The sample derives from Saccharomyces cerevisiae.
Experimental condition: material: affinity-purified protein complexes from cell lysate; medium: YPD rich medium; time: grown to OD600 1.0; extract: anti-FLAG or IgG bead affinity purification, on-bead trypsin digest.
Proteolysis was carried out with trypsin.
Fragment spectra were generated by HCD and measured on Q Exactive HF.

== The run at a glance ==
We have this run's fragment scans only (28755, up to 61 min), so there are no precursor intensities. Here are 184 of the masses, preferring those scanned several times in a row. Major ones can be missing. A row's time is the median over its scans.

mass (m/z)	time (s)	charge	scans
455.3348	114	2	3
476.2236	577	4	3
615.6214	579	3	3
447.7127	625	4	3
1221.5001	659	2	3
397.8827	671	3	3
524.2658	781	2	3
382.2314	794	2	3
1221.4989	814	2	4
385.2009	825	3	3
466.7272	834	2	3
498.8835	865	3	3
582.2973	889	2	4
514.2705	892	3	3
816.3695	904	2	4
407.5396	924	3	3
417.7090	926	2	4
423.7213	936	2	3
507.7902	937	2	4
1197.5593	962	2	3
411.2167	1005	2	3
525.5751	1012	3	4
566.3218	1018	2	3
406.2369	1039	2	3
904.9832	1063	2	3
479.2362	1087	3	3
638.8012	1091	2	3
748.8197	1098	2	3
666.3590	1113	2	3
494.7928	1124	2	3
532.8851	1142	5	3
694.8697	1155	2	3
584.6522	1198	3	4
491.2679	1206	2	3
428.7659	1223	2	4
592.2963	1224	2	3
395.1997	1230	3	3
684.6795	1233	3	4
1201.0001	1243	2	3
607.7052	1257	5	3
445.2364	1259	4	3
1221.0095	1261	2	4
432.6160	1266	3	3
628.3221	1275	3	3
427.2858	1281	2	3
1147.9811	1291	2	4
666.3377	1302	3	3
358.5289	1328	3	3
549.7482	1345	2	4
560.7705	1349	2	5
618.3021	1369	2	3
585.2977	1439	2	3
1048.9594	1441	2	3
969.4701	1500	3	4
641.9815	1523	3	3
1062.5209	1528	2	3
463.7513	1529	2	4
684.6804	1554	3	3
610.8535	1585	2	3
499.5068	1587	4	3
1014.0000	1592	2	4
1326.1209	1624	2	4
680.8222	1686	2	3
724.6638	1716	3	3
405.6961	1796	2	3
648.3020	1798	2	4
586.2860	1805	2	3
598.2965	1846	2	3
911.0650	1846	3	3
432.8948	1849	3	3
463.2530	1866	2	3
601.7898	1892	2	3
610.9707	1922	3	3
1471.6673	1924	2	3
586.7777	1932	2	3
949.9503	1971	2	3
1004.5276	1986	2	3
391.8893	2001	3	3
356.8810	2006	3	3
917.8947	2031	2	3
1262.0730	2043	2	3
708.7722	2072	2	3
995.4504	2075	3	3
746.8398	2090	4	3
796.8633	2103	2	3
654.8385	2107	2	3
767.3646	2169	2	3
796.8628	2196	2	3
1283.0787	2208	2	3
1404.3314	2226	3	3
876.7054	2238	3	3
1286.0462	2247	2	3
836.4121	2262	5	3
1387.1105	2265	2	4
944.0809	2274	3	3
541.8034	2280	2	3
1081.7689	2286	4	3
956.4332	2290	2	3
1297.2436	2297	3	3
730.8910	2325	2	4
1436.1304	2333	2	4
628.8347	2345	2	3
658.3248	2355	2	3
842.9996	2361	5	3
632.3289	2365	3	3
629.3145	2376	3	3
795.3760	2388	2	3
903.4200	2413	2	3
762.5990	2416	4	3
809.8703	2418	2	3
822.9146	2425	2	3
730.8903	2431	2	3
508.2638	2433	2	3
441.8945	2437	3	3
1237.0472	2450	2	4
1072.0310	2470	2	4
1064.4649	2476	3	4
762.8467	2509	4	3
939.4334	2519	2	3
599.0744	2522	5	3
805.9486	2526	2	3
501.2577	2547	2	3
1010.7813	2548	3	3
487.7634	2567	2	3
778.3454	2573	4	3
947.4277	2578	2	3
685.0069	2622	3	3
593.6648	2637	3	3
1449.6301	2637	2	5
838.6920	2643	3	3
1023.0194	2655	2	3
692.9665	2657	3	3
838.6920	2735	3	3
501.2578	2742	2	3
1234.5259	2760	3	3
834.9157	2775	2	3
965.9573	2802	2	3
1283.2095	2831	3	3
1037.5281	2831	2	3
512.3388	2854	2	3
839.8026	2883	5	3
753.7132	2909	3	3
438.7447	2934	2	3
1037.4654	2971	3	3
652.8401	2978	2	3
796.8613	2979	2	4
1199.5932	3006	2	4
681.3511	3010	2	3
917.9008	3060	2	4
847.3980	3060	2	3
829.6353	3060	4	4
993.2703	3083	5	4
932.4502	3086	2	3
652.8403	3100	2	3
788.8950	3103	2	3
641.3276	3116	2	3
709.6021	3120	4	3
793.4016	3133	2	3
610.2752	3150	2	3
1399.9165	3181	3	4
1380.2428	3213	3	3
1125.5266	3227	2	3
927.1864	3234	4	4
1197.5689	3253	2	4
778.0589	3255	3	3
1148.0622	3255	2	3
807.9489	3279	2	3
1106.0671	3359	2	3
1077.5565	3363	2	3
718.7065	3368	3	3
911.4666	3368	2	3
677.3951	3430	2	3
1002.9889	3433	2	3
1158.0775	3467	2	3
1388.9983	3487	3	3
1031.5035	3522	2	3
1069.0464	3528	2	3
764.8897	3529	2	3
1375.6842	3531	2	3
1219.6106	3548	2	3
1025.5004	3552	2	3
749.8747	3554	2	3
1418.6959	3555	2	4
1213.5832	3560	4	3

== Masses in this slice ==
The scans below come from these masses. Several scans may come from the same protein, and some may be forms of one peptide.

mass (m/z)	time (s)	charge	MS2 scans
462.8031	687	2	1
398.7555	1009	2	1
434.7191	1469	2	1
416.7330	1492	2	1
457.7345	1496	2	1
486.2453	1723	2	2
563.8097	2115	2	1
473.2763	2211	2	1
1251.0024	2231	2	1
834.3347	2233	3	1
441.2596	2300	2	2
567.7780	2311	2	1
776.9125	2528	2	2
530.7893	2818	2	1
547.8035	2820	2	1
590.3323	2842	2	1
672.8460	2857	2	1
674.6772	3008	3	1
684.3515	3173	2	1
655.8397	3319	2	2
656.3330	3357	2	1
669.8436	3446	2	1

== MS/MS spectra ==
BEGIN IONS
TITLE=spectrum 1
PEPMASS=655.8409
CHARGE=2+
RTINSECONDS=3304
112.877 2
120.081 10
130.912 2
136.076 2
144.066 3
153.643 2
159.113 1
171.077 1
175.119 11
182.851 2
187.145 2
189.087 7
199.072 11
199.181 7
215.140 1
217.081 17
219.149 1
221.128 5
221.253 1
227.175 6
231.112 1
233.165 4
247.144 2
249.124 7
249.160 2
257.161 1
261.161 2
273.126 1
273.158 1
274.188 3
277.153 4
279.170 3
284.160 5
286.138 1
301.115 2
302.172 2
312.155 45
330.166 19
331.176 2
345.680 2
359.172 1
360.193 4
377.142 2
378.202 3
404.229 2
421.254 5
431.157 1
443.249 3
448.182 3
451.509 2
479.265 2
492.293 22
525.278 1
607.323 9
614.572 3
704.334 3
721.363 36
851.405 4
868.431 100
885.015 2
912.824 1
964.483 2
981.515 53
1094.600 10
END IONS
Assignments:
ion	m/z
y7	868.431
y8	981.515
b3-18	312.155
y6	721.363
y4	492.293
b3	330.166
b2	217.081
b2-18	199.072
y1	175.119
y9	1094.600
F immonium	120.081
y5	607.323
a2	189.087
int(LL-28)	199.181
int(LL)	227.175
y3	421.254
y7-17	851.405
int(LF-28)	233.165
b4	443.249
y6-17	704.334
y2	274.188
int(FNDA)	448.182
int(LF)	261.161
int(NDA)	301.115
y3-17	404.229
a3	302.172
y8-17	964.483
int(FV)	247.144
int(TL-28)	187.145
y2-17	257.161
int(TL)	215.140
int(FV-28)	219.149
Match: DTLLFNDAFVR
Match confidence: confident
Runners-up: none close
Source protein: Histone demethylase JHD2 (JHD2, P47156)

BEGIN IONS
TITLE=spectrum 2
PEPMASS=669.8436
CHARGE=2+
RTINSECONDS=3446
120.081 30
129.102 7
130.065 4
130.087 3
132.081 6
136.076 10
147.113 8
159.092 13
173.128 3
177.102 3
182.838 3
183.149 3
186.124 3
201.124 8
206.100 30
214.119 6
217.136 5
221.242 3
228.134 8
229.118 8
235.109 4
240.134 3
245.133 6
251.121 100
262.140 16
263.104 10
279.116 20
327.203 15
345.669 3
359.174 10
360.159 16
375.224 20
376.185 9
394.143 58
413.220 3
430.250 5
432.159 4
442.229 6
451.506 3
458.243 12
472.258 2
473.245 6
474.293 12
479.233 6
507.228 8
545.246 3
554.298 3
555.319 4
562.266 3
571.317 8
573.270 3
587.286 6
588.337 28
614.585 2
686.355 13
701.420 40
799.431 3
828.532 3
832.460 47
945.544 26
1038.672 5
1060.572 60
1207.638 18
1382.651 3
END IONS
Assignments:
ion	m/z
a2	251.121
y9	1060.572
b3	394.143
y7	832.460
y6	701.420
F immonium	120.081
y5	588.337
y8	945.544
y3	375.224
b2	279.116
y10	1207.638
int(DLM)	360.159
y2	262.140
int(INV)	327.203
int(MINV)	458.243
y4	474.293
int(MIN)	359.174
int(FD)	263.104
int(FDL)	376.185
int(DL-28)	201.124
int(IN)	228.134
int(DL)	229.118
y1	147.113
b4	507.228
y1-18	129.102
int(LM)	245.133
int(NV)	214.119
a4	479.233
int(NVLD)	442.229
int(DLMI)	473.245
int(LM-28)	217.136
int(FD-28)	235.109
int(NV-28)	186.124
y1-17	130.087
int(LMIN)	472.258
Match: MFDLMINVLDK
Match confidence: confident
Runners-up: none close
Source protein: Histone demethylase JHD2 (JHD2, P47156)

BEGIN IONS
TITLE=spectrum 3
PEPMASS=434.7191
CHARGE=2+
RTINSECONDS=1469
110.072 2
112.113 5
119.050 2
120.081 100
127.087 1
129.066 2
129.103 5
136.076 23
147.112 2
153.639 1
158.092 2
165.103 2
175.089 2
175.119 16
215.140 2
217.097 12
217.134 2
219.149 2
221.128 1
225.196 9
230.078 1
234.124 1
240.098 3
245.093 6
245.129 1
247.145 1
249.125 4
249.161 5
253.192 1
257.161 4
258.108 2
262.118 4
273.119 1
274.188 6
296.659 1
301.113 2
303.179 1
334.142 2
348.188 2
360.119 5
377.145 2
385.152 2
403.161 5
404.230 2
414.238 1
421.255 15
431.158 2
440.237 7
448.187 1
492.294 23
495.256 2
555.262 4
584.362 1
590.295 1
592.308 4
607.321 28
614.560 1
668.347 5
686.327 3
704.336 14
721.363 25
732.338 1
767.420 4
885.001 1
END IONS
Compared with scan 1, this peptide measures about 442.24 Da lighter. Shared peaks include that scan's y1, y2, y3, y4, y5 and y6.
Assignments:
ion	m/z
F immonium	120.081
y5	607.321
y6	721.363
y4	492.294
y1	175.119
y3	421.255
y6-17	704.336
y2	274.188
b2-17	245.093
b3-17	360.119
y2-17	257.161
b2	262.118
int(DAF)	334.142
y1-17	158.092
y3-17	404.230
int(NDA)	301.113
b3	377.145
int(FV-28)	219.149
b4-17	431.158
a2	234.124
int(FV)	247.145
b4	448.187
int(ND)	230.078
y5-17	590.295
Match: FNDAFVR
Match confidence: confident
Runners-up: none close
Source protein: Histone demethylase JHD2 (JHD2, P47156)

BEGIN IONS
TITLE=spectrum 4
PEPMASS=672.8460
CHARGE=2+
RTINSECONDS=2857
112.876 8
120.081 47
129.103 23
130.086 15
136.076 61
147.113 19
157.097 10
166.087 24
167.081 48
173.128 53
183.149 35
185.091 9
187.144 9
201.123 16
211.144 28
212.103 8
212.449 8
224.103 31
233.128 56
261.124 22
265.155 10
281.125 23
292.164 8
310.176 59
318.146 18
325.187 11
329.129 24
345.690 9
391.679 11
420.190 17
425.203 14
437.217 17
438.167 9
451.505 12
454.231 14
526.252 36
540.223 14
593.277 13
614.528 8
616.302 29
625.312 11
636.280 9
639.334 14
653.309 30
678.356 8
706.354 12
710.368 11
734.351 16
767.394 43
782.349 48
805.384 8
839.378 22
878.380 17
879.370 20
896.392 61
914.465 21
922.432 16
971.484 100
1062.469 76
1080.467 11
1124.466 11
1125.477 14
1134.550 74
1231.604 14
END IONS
Assignments:
ion	m/z
y9	971.484
y10	1134.550
Y immonium	136.076
y2	310.176
int(PY-28)	233.128
F immonium	120.081
y7	767.394
y4	526.252
a2	183.149
y11^2	616.302
b2	211.144
y1-18	129.103
int(PY)	261.124
y8	914.465
y1	147.113
int(PYG)	318.146
y1-17	130.086
y11	1231.604
y5	639.334
y3	425.203
b7	706.354
y6	710.368
y2-18	292.164
Match: LPYGFGAITDYK
Match confidence: confident
Runners-up: none close
Source protein: Histone demethylase JHD2 (JHD2, P47156)

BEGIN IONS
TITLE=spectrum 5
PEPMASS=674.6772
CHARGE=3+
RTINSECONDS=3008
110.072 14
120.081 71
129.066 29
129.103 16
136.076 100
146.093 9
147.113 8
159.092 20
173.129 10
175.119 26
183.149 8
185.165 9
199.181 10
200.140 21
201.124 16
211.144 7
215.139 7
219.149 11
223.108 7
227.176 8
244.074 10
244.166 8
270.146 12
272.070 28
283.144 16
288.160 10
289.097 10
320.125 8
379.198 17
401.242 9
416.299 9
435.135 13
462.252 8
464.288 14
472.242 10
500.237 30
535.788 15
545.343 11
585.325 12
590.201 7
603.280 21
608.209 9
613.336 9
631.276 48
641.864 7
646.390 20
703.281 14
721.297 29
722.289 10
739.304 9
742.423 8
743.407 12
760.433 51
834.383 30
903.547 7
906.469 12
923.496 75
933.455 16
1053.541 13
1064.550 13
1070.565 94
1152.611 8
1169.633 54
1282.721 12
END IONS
Assignments:
ion	m/z
Y immonium	136.076
y8	1070.565
y7	923.496
F immonium	120.081
y9	1169.633
y6	760.433
b7-18	834.383
b6-18	721.297
b2-17	272.070
y1	175.119
y3-17^2	200.140
y5	646.390
int(SL)	201.124
b8-18	933.455
y8^2	535.788
b3-17	435.135
y8-17	1053.541
y9^2	585.325
y10	1282.721
y6-17	743.407
y7-17	906.469
y4	545.343
int(LI-28)	199.181
b2	289.097
int(SL-28)	173.129
b6-17	722.289
y3	416.299
b6	739.304
int(SSLI)	401.242
b5-18	608.209
int(LI)	227.176
y6-18	742.423
y9-17	1152.611
y7^2	462.252
y10^2	641.864
Match: QC(cam)YSSLIVFYNTELKR picked at isotope +1
Match confidence: confident
Runners-up: none close
Source protein: Histone demethylase JHD2 (JHD2, P47156)

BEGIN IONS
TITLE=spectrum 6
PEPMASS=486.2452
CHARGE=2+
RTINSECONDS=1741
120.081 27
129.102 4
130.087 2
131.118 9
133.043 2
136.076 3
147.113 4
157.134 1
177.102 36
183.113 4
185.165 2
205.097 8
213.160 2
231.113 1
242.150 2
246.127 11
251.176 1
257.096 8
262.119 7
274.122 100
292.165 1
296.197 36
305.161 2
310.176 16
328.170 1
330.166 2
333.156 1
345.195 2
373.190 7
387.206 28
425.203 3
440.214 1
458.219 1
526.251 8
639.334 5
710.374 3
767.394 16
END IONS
Against scan 4, the neutral mass is about 373.20 Da lighter. Recurring here: that scan's y1, y2, y3, y4, y5, y6 and y7. Moved by the same mass: scan 4's b7 to 333.156 (b4 here).
Assignments:
ion	m/z
a2	177.102
F immonium	120.081
y7	767.394
y2	310.176
y4	526.251
b2	205.097
b3	262.119
y5	639.334
y1-18	129.102
y1	147.113
y3	425.203
Y immonium	136.076
y6	710.374
int(GAI)	242.150
a4	305.161
int(ITD)	330.166
y1-17	130.087
b4	333.156
y2-18	292.165
Match: GFGAITDYK
Match confidence: confident
Runners-up: none close
Source protein: Histone demethylase JHD2 (JHD2, P47156)

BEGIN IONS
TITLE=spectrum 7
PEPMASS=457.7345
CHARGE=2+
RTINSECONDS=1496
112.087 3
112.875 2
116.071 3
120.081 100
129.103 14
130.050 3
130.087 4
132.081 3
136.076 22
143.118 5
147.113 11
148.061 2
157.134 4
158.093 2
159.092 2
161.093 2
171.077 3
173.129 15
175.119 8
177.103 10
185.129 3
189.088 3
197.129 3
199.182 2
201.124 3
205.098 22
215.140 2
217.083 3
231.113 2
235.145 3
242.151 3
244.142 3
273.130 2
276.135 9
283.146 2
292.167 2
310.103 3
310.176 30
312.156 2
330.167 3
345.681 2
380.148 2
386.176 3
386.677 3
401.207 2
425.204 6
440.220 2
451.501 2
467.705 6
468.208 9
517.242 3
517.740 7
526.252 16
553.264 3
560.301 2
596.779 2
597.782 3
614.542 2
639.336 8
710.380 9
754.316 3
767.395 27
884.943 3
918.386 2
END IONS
Relative to scan 6, the neutral mass is about 57.02 Da lighter. Shared peaks include scan 6's y1, y2, y3, y4, y5, y6 and y7. Moved by the same mass: that scan's b3 to 205.098 (b2 here), b4 to 276.135 (b3 here).
Assignments:
ion	m/z
F immonium	120.081
y2	310.176
y7	767.395
b2	205.098
Y immonium	136.076
y4	526.252
y1-18	129.103
y1	147.113
a2	177.103
y6	710.380
b3	276.135
y5	639.336
y3	425.204
y1-17	130.087
int(AI-28)	157.134
int(GAI)	242.151
int(TD-28)	189.088
int(AI)	185.129
int(ITD)	330.167
int(TD)	217.083
int(IT-18)	197.129
int(IT)	215.140
int(ITD-18)	312.156
y2-18	292.167
int(TDY)	380.148
Match: FGAITDYK
Match confidence: confident
Runners-up: none close
Source protein: Histone demethylase JHD2 (JHD2, P47156)

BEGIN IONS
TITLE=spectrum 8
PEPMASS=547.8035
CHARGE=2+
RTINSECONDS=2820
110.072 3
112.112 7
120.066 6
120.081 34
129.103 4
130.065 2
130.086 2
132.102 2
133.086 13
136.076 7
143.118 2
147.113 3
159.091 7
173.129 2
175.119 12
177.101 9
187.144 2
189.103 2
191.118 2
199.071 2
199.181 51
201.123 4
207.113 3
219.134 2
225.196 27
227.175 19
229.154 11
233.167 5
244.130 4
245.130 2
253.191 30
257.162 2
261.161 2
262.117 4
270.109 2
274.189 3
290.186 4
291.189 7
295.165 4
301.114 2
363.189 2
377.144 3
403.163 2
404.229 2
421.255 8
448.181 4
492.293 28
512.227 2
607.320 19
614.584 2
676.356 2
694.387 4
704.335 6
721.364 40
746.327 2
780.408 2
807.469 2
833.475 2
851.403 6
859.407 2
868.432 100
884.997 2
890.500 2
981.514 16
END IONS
Compared with scan 1, the neutral mass is about 216.07 Da lighter. Shared peaks include scan 1's y1, y2, y3, y4, y5, y6, y7 and y8. Moved by the same mass: that scan's b4 to 227.175 (b2 here).
Assignments:
ion	m/z
y7	868.432
a2	199.181
y6	721.364
F immonium	120.081
y4	492.293
b2	227.175
y5	607.320
y8	981.514
y1	175.119
y3	421.255
y6-17	704.335
y7-17	851.403
int(FNDA)	448.181
int(FN)	262.117
int(FND)	377.144
y2	274.189
y3-17	404.229
y2-17	257.162
int(LF)	261.161
int(NDA)	301.114
Match: LLFNDAFVR
Match confidence: confident
Runners-up: none close
Source protein: Histone demethylase JHD2 (JHD2, P47156)

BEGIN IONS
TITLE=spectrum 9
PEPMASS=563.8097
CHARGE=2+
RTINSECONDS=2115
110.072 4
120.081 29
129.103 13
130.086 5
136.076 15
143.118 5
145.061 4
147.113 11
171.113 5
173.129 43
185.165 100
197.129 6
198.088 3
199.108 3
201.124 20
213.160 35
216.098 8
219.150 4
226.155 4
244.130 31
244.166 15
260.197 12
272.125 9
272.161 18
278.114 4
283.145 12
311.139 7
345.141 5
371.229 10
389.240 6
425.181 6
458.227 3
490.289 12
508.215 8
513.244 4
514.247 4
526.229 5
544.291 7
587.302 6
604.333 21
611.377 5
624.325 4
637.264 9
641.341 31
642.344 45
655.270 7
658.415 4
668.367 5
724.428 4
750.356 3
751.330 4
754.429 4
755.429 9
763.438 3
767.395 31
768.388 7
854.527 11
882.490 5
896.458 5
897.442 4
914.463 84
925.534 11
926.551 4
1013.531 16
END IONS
Assignments:
ion	m/z
a2	185.165
y7	914.463
b2	213.160
y6	767.395
F immonium	120.081
y5	604.333
y8	1013.531
Y immonium	136.076
y1-18	129.103
y2	260.197
int(FY-28)	283.145
y4	490.289
y1	147.113
y3-18	371.229
int(NT)	216.098
int(FY)	311.139
y3	389.240
int(FYN)	425.181
y5-17	587.302
y1-17	130.086
int(FYNT)	526.229
y7-18	896.458
int(NTE)	345.141
int(YN)	278.114
y7-17	897.442
int(NT-18)	198.088
int(NTEL)	458.227
Match: IVFYNTELK
Match confidence: confident
Runners-up: none close
Source protein: Histone demethylase JHD2 (JHD2, P47156)

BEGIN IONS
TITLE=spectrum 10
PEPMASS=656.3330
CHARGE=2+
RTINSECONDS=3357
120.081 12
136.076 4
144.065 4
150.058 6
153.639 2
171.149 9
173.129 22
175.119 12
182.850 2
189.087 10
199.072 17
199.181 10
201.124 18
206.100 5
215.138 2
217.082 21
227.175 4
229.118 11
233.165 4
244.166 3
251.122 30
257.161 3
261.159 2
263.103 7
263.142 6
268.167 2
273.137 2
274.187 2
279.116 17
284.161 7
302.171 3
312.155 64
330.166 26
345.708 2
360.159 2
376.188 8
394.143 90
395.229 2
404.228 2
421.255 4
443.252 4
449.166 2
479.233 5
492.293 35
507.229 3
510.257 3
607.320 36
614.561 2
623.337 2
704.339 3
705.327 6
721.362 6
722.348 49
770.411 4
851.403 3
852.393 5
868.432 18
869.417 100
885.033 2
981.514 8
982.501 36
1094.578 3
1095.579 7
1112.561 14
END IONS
Relative to scan 1, this peptide measures about 0.98 Da heavier. Recurring here: that scan's b2, b3, b4, y1, y2, y3, y4 and y5. Shifted by that mass: scan 1's y6 to 722.348, y7 to 869.417, y8 to 982.501, y9 to 1095.579.
Assignments:
ion	m/z
y7	869.417
b3-18	312.155
y6	722.348
y8	982.501
y5	607.320
y4	492.293
b3	330.166
b2	217.082
b2-18	199.072
y1	175.119
F immonium	120.081
a2	189.087
int(LL-28)	199.181
int(LFN(deam))	376.188
int(FN(deam))	263.103
y9	1095.579
y6-17	705.327
y7-17	852.393
b4	443.252
int(LL)	227.175
y3	421.255
int(LF-28)	233.165
y2-17	257.161
a3	302.171
y7-18	851.403
y6-18	704.339
y3-17	404.228
int(FN(deam)DA)	449.166
int(TL)	215.138
y2	274.187
int(LF)	261.159
Match: DTLLFN(deam)DAFVR
Match confidence: confident
Runners-up: none close
Source protein: Histone demethylase JHD2 (JHD2, P47156)

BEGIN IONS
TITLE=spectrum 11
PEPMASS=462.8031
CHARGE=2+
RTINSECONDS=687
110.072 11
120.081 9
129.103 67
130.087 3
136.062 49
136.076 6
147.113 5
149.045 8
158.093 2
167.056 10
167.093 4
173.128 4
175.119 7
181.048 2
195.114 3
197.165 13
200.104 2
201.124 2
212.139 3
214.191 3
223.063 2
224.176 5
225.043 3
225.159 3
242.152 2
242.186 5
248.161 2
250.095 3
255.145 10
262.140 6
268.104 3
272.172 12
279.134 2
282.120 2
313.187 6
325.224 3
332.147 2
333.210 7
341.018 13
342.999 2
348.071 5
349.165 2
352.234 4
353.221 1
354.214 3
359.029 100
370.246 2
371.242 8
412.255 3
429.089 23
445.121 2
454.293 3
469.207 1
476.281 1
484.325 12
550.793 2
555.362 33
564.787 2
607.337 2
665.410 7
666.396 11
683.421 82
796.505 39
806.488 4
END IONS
Assignments:
ion	m/z
y6	683.421
y7	796.505
y5	555.362
y4	484.325
y2	272.172
y6-17	666.396
y2-17	255.145
y3	371.242
y1	175.119
int(IQA)	313.187
b2	242.186
b2-18	224.176
b3-18	352.234
precursor-17^2	454.293
b4-18^2	212.139
a2	214.191
b2-17	225.159
y3-17	354.214
int(QAIV)	412.255
b3	370.246
y1-17	158.093
b3-17	353.221
Match: KIQAIVPR
Match confidence: confident
Runners-up: none close
Source protein: Histone demethylase JHD2 (JHD2, P47156)

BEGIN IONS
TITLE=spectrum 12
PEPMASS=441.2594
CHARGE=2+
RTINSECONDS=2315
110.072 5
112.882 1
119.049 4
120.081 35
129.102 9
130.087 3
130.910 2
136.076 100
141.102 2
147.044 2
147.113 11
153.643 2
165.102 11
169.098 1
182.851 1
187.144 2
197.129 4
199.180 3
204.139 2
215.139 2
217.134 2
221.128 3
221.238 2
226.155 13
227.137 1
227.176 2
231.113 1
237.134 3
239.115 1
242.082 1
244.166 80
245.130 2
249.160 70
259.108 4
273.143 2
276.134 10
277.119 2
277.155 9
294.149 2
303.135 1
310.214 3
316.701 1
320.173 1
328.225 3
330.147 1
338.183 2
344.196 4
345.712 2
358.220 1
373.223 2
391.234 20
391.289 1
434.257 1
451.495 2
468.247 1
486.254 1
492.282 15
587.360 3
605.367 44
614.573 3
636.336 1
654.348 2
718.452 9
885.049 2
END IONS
Assignments:
ion	m/z
Y immonium	136.076
y2	244.166
a2	249.160
y5	605.367
F immonium	120.081
y3	391.234
y4	492.282
y2-18	226.155
y1	147.113
y1-18	129.102
y6	718.452
b2	277.155
int(IT-18)	197.129
y1-17	130.087
y5-18	587.360
int(II-28)	199.180
int(IIT)	328.225
int(IIT-18)	310.214
int(II)	227.176
int(FP-28)	217.134
int(FP)	245.130
int(IT-28)	187.144
int(IT)	215.139
y3-18	373.223
y2-17	227.137
Match: YIITFPK
Match confidence: confident
Runners-up: none close
Source protein: Histone demethylase JHD2 (JHD2, P47156)

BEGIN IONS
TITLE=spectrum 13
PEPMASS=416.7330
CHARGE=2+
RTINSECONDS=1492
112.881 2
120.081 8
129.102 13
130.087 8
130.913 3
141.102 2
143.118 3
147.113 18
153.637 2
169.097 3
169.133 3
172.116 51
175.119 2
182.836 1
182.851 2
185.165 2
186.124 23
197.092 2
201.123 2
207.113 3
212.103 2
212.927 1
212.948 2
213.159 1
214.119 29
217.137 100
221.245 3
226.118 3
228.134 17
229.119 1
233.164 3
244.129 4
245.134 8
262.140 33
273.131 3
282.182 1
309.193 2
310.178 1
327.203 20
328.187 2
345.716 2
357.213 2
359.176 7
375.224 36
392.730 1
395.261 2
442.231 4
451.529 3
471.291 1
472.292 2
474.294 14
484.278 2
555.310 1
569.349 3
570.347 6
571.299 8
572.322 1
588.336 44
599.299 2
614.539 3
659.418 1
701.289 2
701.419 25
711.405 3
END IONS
Against scan 2, the neutral mass is about 506.22 Da lighter. Recurring here: scan 2's y1, y2, y3, y4, y5 and y6.
Assignments:
ion	m/z
a2	217.137
y5	588.336
y3	375.224
y2	262.140
int(NV)	214.119
y6	701.419
int(NV-28)	186.124
int(INV)	327.203
y1	147.113
int(IN)	228.134
y4	474.294
y1-18	129.102
y1-17	130.087
b2	245.134
b3	359.176
int(NVLD)	442.231
y2-18	244.129
y3-18	357.213
int(VLD)	328.187
int(VL-28)	185.165
int(LD-28)	201.123
int(LD)	229.119
int(VL)	213.159
Match: MINVLDK
Match confidence: confident
Runners-up: none close
Source protein: Histone demethylase JHD2 (JHD2, P47156)

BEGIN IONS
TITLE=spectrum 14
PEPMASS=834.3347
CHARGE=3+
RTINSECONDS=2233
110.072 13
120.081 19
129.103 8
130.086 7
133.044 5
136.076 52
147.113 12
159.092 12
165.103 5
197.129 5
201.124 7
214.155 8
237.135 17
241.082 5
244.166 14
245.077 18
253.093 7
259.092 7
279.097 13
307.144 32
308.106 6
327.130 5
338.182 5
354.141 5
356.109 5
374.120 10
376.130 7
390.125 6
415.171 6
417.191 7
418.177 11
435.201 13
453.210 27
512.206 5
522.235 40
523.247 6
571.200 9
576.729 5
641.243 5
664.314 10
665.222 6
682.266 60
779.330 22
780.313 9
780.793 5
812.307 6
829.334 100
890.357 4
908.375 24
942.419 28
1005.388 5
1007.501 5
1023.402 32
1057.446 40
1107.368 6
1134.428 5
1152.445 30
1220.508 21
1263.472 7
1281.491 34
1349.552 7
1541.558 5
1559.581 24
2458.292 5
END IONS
Assignments:
ion	m/z
y6	829.334
y5	682.266
Y immonium	136.076
y8	1057.446
y4	522.235
b11	1281.491
y2	307.144
b9	1023.402
b10	1152.445
y7	942.419
b4	453.210
b8	908.375
b13	1559.581
b7	779.330
y9	1220.508
F immonium	120.081
int(DE)	245.077
b2	237.135
H immonium	110.072
int(YD)	279.097
y3	435.201
y1	147.113
y3-17	418.177
int(EDE)	374.120
int(PNDED)	571.200
y1-18	129.103
y3-18	417.191
b11-18	1263.472
int(EE)	259.092
y10	1349.552
int(C(cam)SQ)	376.130
y1-17	130.086
int(FC(cam))	308.106
y6^2	415.171
y6-17	812.307
b10-18	1134.428
b10^2	576.729
int(EE-18)	241.082
int(HTD)	354.141
b3	338.182
C(cam) immonium	133.044
b11^2	641.243
b9-18	1005.388
b13-18	1541.558
b9^2	512.206
int(DPN)	327.130
int(EDE-18)	356.109
b8-18	890.357
Match: VHTDPNDEDEEYDIFC(cam)SQC(cam)K
Match confidence: confident
Runners-up: none close
Source protein: Histone demethylase JHD2 (JHD2, P47156)

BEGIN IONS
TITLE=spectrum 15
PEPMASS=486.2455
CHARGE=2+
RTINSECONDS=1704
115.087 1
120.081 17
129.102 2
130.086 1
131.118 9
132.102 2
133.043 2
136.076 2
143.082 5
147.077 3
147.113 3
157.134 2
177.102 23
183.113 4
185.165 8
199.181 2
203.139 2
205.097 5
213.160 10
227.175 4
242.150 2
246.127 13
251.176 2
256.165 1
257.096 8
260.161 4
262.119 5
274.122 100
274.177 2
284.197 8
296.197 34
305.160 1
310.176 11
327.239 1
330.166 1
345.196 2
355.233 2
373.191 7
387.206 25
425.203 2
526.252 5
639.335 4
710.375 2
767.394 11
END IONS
The same precursor as scan 6. Shared peaks include scan 6's b3, y1, y2, y3, y4, y5, y6 and y7.
Assignments:
ion	m/z
a2	177.102
F immonium	120.081
y7	767.394
y2	310.176
y4	526.252
b2	205.097
b3	262.119
y5	639.335
y1	147.113
y3	425.203
y1-18	129.102
int(GAI)	242.150
Y immonium	136.076
y6	710.375
int(ITD)	330.166
y1-17	130.086
Match: GFGAITDYK
Match confidence: confident
Runners-up: none close
Source protein: Histone demethylase JHD2 (JHD2, P47156)

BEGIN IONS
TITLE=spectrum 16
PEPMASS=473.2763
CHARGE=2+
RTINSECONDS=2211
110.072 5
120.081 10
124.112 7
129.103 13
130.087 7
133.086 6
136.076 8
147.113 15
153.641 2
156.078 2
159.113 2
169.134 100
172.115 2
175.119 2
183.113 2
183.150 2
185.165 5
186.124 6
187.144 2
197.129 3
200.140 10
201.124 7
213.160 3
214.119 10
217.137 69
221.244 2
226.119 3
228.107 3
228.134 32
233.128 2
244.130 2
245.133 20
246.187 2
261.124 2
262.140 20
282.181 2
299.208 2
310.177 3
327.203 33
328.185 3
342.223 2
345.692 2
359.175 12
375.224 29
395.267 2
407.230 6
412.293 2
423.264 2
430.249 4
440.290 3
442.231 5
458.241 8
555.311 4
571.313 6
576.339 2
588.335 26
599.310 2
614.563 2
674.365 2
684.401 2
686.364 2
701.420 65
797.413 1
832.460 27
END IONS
Compared with scan 13, the neutral mass is about 113.09 Da heavier. Recurring here: that scan's y1, y2, y3, y5 and y6.
Assignments:
ion	m/z
a2	217.137
y6	701.420
int(INV)	327.203
int(IN)	228.134
y3	375.224
y7	832.460
y5	588.335
b2	245.133
y2	262.140
y1	147.113
y1-18	129.103
int(MIN)	359.175
int(NV)	214.119
int(IN-28)	200.140
int(MINV)	458.241
y1-17	130.087
int(NV-28)	186.124
y5-17	571.313
int(VL-28)	185.165
int(NVLD)	442.231
int(VL)	213.160
int(INVL)	440.290
int(VLD)	328.185
y2-18	244.130
Match: LMINVLDK
Match confidence: confident
Runners-up: none close
Source protein: Histone demethylase JHD2 (JHD2, P47156)

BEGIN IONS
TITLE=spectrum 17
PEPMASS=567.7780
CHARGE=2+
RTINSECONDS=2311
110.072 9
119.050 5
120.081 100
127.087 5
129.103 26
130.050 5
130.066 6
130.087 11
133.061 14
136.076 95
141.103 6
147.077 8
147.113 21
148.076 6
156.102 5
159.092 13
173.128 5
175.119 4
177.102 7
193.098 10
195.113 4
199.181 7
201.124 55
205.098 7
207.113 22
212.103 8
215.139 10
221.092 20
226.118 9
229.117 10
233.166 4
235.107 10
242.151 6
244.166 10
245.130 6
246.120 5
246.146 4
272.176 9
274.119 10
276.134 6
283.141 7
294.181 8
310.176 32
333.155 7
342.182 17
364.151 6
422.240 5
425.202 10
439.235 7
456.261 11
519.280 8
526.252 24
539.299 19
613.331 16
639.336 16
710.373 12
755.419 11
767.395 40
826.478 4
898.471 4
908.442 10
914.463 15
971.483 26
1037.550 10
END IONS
Relative to scan 15, this peptide measures about 163.07 Da heavier. Recurring here: scan 15's y1, y2, y3, y4, y5, y6 and y7.
Assignments:
ion	m/z
F immonium	120.081
Y immonium	136.076
y7	767.395
y2	310.176
y1-18	129.103
y9	971.483
y4	526.252
y1	147.113
b2	221.092
y5	639.336
y8	914.463
y6	710.373
y1-17	130.087
int(IT)	215.139
a2	193.098
y3	425.202
int(GF-28)	177.102
int(GFGA)	333.155
int(GF)	205.098
int(GAI)	242.151
int(FGA)	276.134
Match: YGFGAITDYK
Match confidence: confident
Runners-up: none close
Source protein: Histone demethylase JHD2 (JHD2, P47156)

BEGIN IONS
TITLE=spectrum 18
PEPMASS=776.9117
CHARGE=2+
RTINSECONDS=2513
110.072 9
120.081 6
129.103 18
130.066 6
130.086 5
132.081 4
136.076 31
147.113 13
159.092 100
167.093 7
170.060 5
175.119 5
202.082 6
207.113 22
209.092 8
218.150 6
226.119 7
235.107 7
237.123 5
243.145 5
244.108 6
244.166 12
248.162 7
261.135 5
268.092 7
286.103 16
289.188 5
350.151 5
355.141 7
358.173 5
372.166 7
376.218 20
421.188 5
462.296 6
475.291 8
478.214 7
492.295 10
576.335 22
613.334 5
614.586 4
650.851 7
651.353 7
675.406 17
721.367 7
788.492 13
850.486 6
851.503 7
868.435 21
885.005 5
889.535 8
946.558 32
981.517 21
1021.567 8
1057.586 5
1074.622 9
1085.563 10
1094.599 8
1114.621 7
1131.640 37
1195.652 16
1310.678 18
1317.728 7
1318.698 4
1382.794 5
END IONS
Against scan 1, the neutral mass is about 242.14 Da heavier. Recurring here: scan 1's y1, y4, y6, y7, y8 and y9.
Assignments:
ion	m/z
y7	868.435
y8	981.517
y11	1310.678
y10	1195.652
y4	492.295
y9	1094.599
b2-17	226.119
y6	721.367
F immonium	120.081
b3	358.173
y1	175.119
b2	243.145
Match: NKDTLLFNDAFVR
Match confidence: confident
Runners-up: none close
Source protein: Histone demethylase JHD2 (JHD2, P47156)

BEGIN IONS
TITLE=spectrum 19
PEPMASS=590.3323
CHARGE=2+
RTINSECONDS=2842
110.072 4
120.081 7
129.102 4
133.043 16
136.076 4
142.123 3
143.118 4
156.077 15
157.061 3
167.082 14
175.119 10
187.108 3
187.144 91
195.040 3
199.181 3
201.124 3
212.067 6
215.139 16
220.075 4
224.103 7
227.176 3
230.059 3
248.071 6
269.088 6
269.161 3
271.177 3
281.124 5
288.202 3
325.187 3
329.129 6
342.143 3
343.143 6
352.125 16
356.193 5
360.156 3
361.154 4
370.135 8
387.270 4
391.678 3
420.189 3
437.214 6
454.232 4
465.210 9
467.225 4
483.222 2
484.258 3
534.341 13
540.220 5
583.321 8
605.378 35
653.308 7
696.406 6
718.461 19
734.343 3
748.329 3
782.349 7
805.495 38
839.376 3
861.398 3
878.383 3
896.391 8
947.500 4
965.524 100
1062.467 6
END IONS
Assignments:
ion	m/z
y8	965.524
a2	187.144
y7	805.495
y5	605.378
y6	718.461
C(cam) immonium	133.043
b2	215.139
y4	534.341
y1	175.119
F immonium	120.081
int(IC(cam)S-18)	343.143
int(C(cam)S)	248.071
int(IC(cam)S)	361.154
y3	387.270
int(C(cam)S-28)	220.075
y2	288.202
int(C(cam)S-18)	230.059
y2-17	271.177
int(SI)	201.124
Match: TIC(cam)SIAFVLR
Match confidence: confident
Runners-up: none close
Source protein: Histone demethylase JHD2 (JHD2, P47156)

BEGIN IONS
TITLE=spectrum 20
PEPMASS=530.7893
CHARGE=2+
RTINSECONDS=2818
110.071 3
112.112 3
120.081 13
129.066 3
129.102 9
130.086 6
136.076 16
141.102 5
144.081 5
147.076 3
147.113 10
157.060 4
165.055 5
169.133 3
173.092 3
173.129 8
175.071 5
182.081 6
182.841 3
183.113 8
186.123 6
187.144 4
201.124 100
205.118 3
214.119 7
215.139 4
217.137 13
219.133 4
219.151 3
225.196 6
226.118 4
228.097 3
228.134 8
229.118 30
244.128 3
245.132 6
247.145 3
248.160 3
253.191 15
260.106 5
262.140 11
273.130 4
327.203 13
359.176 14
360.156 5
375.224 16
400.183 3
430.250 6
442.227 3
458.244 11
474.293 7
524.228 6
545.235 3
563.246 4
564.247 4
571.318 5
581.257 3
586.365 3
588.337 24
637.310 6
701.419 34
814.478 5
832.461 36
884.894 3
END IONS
Against scan 16, this peptide measures about 115.03 Da heavier. Shared peaks include that scan's y1, y2, y3, y5, y6 and y7. Shifted by that mass: scan 16's b2 to 360.156 (b3 here).
Assignments:
ion	m/z
a2	201.124
y7	832.461
y6	701.419
b2	229.118
y5	588.337
y3	375.224
int(MIN)	359.176
int(LM-28)	217.137
int(INV)	327.203
y2	262.140
int(MINV)	458.244
y1	147.113
y1-18	129.102
int(IN)	228.134
int(NV)	214.119
y4	474.293
int(LM)	245.132
int(NV-28)	186.123
y1-17	130.086
b3	360.156
int(NVLD)	442.227
y2-18	244.128
Match: DLMINVLDK
Match confidence: confident
Runners-up: none close
Source protein: Histone demethylase JHD2 (JHD2, P47156)

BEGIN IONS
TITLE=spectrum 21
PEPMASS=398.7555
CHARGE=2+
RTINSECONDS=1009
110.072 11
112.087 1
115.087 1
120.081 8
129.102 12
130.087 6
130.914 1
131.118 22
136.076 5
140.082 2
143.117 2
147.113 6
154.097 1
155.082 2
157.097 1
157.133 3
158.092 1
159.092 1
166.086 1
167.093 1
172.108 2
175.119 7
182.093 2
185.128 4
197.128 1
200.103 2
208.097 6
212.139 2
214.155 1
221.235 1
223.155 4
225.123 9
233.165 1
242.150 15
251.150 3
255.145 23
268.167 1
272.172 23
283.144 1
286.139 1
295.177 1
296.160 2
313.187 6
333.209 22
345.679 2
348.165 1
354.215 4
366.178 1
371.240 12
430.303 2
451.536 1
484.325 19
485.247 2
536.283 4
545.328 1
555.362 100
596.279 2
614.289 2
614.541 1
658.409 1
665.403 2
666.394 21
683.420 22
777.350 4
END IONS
Relative to scan 11, the neutral mass is about 128.10 Da lighter. The peaks in common include that scan's y1, y2, y3, y4, y5 and y6. Shifted by that mass: that scan's b3 to 242.150 (b2 here).
Assignments:
ion	m/z
y5	555.362
y2-17	255.145
y2	272.172
y6	683.420
y6-17	666.394
y4	484.325
b2	242.150
y3	371.240
b2-17	225.123
y1	175.119
b3	313.187
int(AI)	185.128
y3-17	354.215
int(AI-28)	157.133
int(QA)	200.103
b3-17	296.160
int(QA-28)	172.108
R-17 immonium	112.087
a2	214.155
int(VP)	197.128
y1-17	158.092
b3-18	295.177
Match: IQAIVPR
Match confidence: confident
Runners-up: none close
Source protein: Histone demethylase JHD2 (JHD2, P47156)

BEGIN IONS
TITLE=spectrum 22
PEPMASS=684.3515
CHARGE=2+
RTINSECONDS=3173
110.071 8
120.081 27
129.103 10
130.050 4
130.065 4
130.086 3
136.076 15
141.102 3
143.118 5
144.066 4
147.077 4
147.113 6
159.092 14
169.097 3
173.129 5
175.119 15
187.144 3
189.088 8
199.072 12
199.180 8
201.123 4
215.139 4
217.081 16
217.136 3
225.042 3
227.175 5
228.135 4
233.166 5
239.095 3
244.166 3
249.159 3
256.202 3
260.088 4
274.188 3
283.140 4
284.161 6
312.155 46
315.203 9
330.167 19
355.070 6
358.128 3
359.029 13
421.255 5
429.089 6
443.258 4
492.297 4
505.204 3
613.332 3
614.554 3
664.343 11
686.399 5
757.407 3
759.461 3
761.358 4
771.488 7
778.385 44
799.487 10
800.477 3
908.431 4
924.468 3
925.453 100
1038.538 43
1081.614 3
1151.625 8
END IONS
Relative to scan 1, this peptide measures about 57.02 Da heavier. Shared peaks include scan 1's b2, b3, y1, y2, y3 and y4. Shifted by that mass: scan 1's y5 to 664.343, y6 to 778.385, y7 to 925.453, y8 to 1038.538, y9 to 1151.625.
Assignments:
ion	m/z
y7	925.453
b3-18	312.155
y6	778.385
y8	1038.538
F immonium	120.081
b3	330.167
b2	217.081
y1	175.119
b2-18	199.072
y5	664.343
int(LL-28)	199.180
y9	1151.625
a2	189.088
y3	421.255
int(LL)	227.175
y7-17	908.431
y6-17	761.358
int(TL)	215.139
y4	492.297
y2	274.188
int(TL-28)	187.144
int(FND(cam)A)	505.204
Match: DTLLFND(cam)AFVR
Match confidence: probable
Runners-up: none close
Source protein: Histone demethylase JHD2 (JHD2, P47156)

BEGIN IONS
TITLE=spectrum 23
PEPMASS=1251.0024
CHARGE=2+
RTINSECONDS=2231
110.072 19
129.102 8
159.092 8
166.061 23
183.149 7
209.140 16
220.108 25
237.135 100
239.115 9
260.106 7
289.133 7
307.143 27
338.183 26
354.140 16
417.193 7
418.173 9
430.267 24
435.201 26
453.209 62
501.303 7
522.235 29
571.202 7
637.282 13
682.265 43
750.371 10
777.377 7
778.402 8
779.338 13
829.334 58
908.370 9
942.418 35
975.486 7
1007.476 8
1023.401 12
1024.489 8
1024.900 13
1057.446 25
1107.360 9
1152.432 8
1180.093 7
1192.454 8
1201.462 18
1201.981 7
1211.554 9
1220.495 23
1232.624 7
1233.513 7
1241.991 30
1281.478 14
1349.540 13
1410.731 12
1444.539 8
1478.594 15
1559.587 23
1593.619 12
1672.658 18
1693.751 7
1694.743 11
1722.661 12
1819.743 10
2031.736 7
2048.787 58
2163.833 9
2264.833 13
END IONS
Same neutral mass as scan 14, in a different charge state and at about the same time. The peaks in common include scan 14's y3, y4, y5, y6, y7, y8, y9 and y10.
Assignments:
ion	m/z
b2	237.135
b4	453.209
y6	829.334
y16	2048.787
y5	682.265
y7	942.418
precursor-18^2	1241.991
y4	522.235
y2	307.143
b3	338.183
y3	435.201
y8	1057.446
y9	1220.495
b13	1559.587
H immonium	110.072
y19^2	1201.462
b14	1672.658
int(HTD)	354.140
a2	209.140
y11	1478.594
b11	1281.478
b7	779.338
y16^2	1024.900
y18	2264.833
y10	1349.540
b9	1023.401
y12	1593.619
y13	1722.661
b15	1819.743
b8	908.370
y17	2163.833
y3-17	418.173
int(HT)	239.115
b10	1152.432
b12	1444.539
y19-18^2	1192.454
y1-18	129.102
y16-17	2031.736
int(PNDED)	571.202
y2-18	289.133
y3-18	417.193
Match: VHTDPNDEDEEYDIFC(cam)SQC(cam)K
Match confidence: confident
Runners-up: none close
Source protein: Histone demethylase JHD2 (JHD2, P47156)

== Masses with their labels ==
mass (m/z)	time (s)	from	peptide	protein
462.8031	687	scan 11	KIQAIVPR	JHD2
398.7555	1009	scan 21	IQAIVPR	JHD2
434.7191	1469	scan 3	FNDAFVR	JHD2
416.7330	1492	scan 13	MINVLDK	JHD2
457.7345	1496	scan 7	FGAITDYK	JHD2
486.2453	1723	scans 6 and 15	GFGAITDYK	JHD2
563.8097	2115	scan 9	IVFYNTELK	JHD2
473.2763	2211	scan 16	LMINVLDK	JHD2
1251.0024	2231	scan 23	VHTDPNDEDEEYDIFC(cam)SQC(cam)K	JHD2
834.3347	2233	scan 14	VHTDPNDEDEEYDIFC(cam)SQC(cam)K	JHD2
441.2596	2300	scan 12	YIITFPK	JHD2
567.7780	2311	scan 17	YGFGAITDYK	JHD2
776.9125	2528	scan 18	NKDTLLFNDAFVR	JHD2
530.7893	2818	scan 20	DLMINVLDK	JHD2
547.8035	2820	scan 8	LLFNDAFVR	JHD2
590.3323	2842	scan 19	TIC(cam)SIAFVLR	JHD2
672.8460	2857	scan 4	LPYGFGAITDYK	JHD2
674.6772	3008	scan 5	QC(cam)YSSLIVFYNTELKR picked at isotope +1	JHD2
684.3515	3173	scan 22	DTLLFND(cam)AFVR	JHD2
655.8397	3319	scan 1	DTLLFNDAFVR	JHD2
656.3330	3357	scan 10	DTLLFN(deam)DAFVR	JHD2
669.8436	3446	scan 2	MFDLMINVLDK	JHD2

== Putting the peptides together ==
- Scans 1, 2, 3, 4, 5, 6, 7, 8, 9, 10, 11, 12, 13, 14, 15, 16, 17, 18, 19, 20, 21, 22 and 23: 19 peptides of Histone demethylase JHD2 (JHD2, P47156). These scans cover residues 508-514, 538-549, 559-569, 571-599, 602-609 and 615-644 of its 728 residues.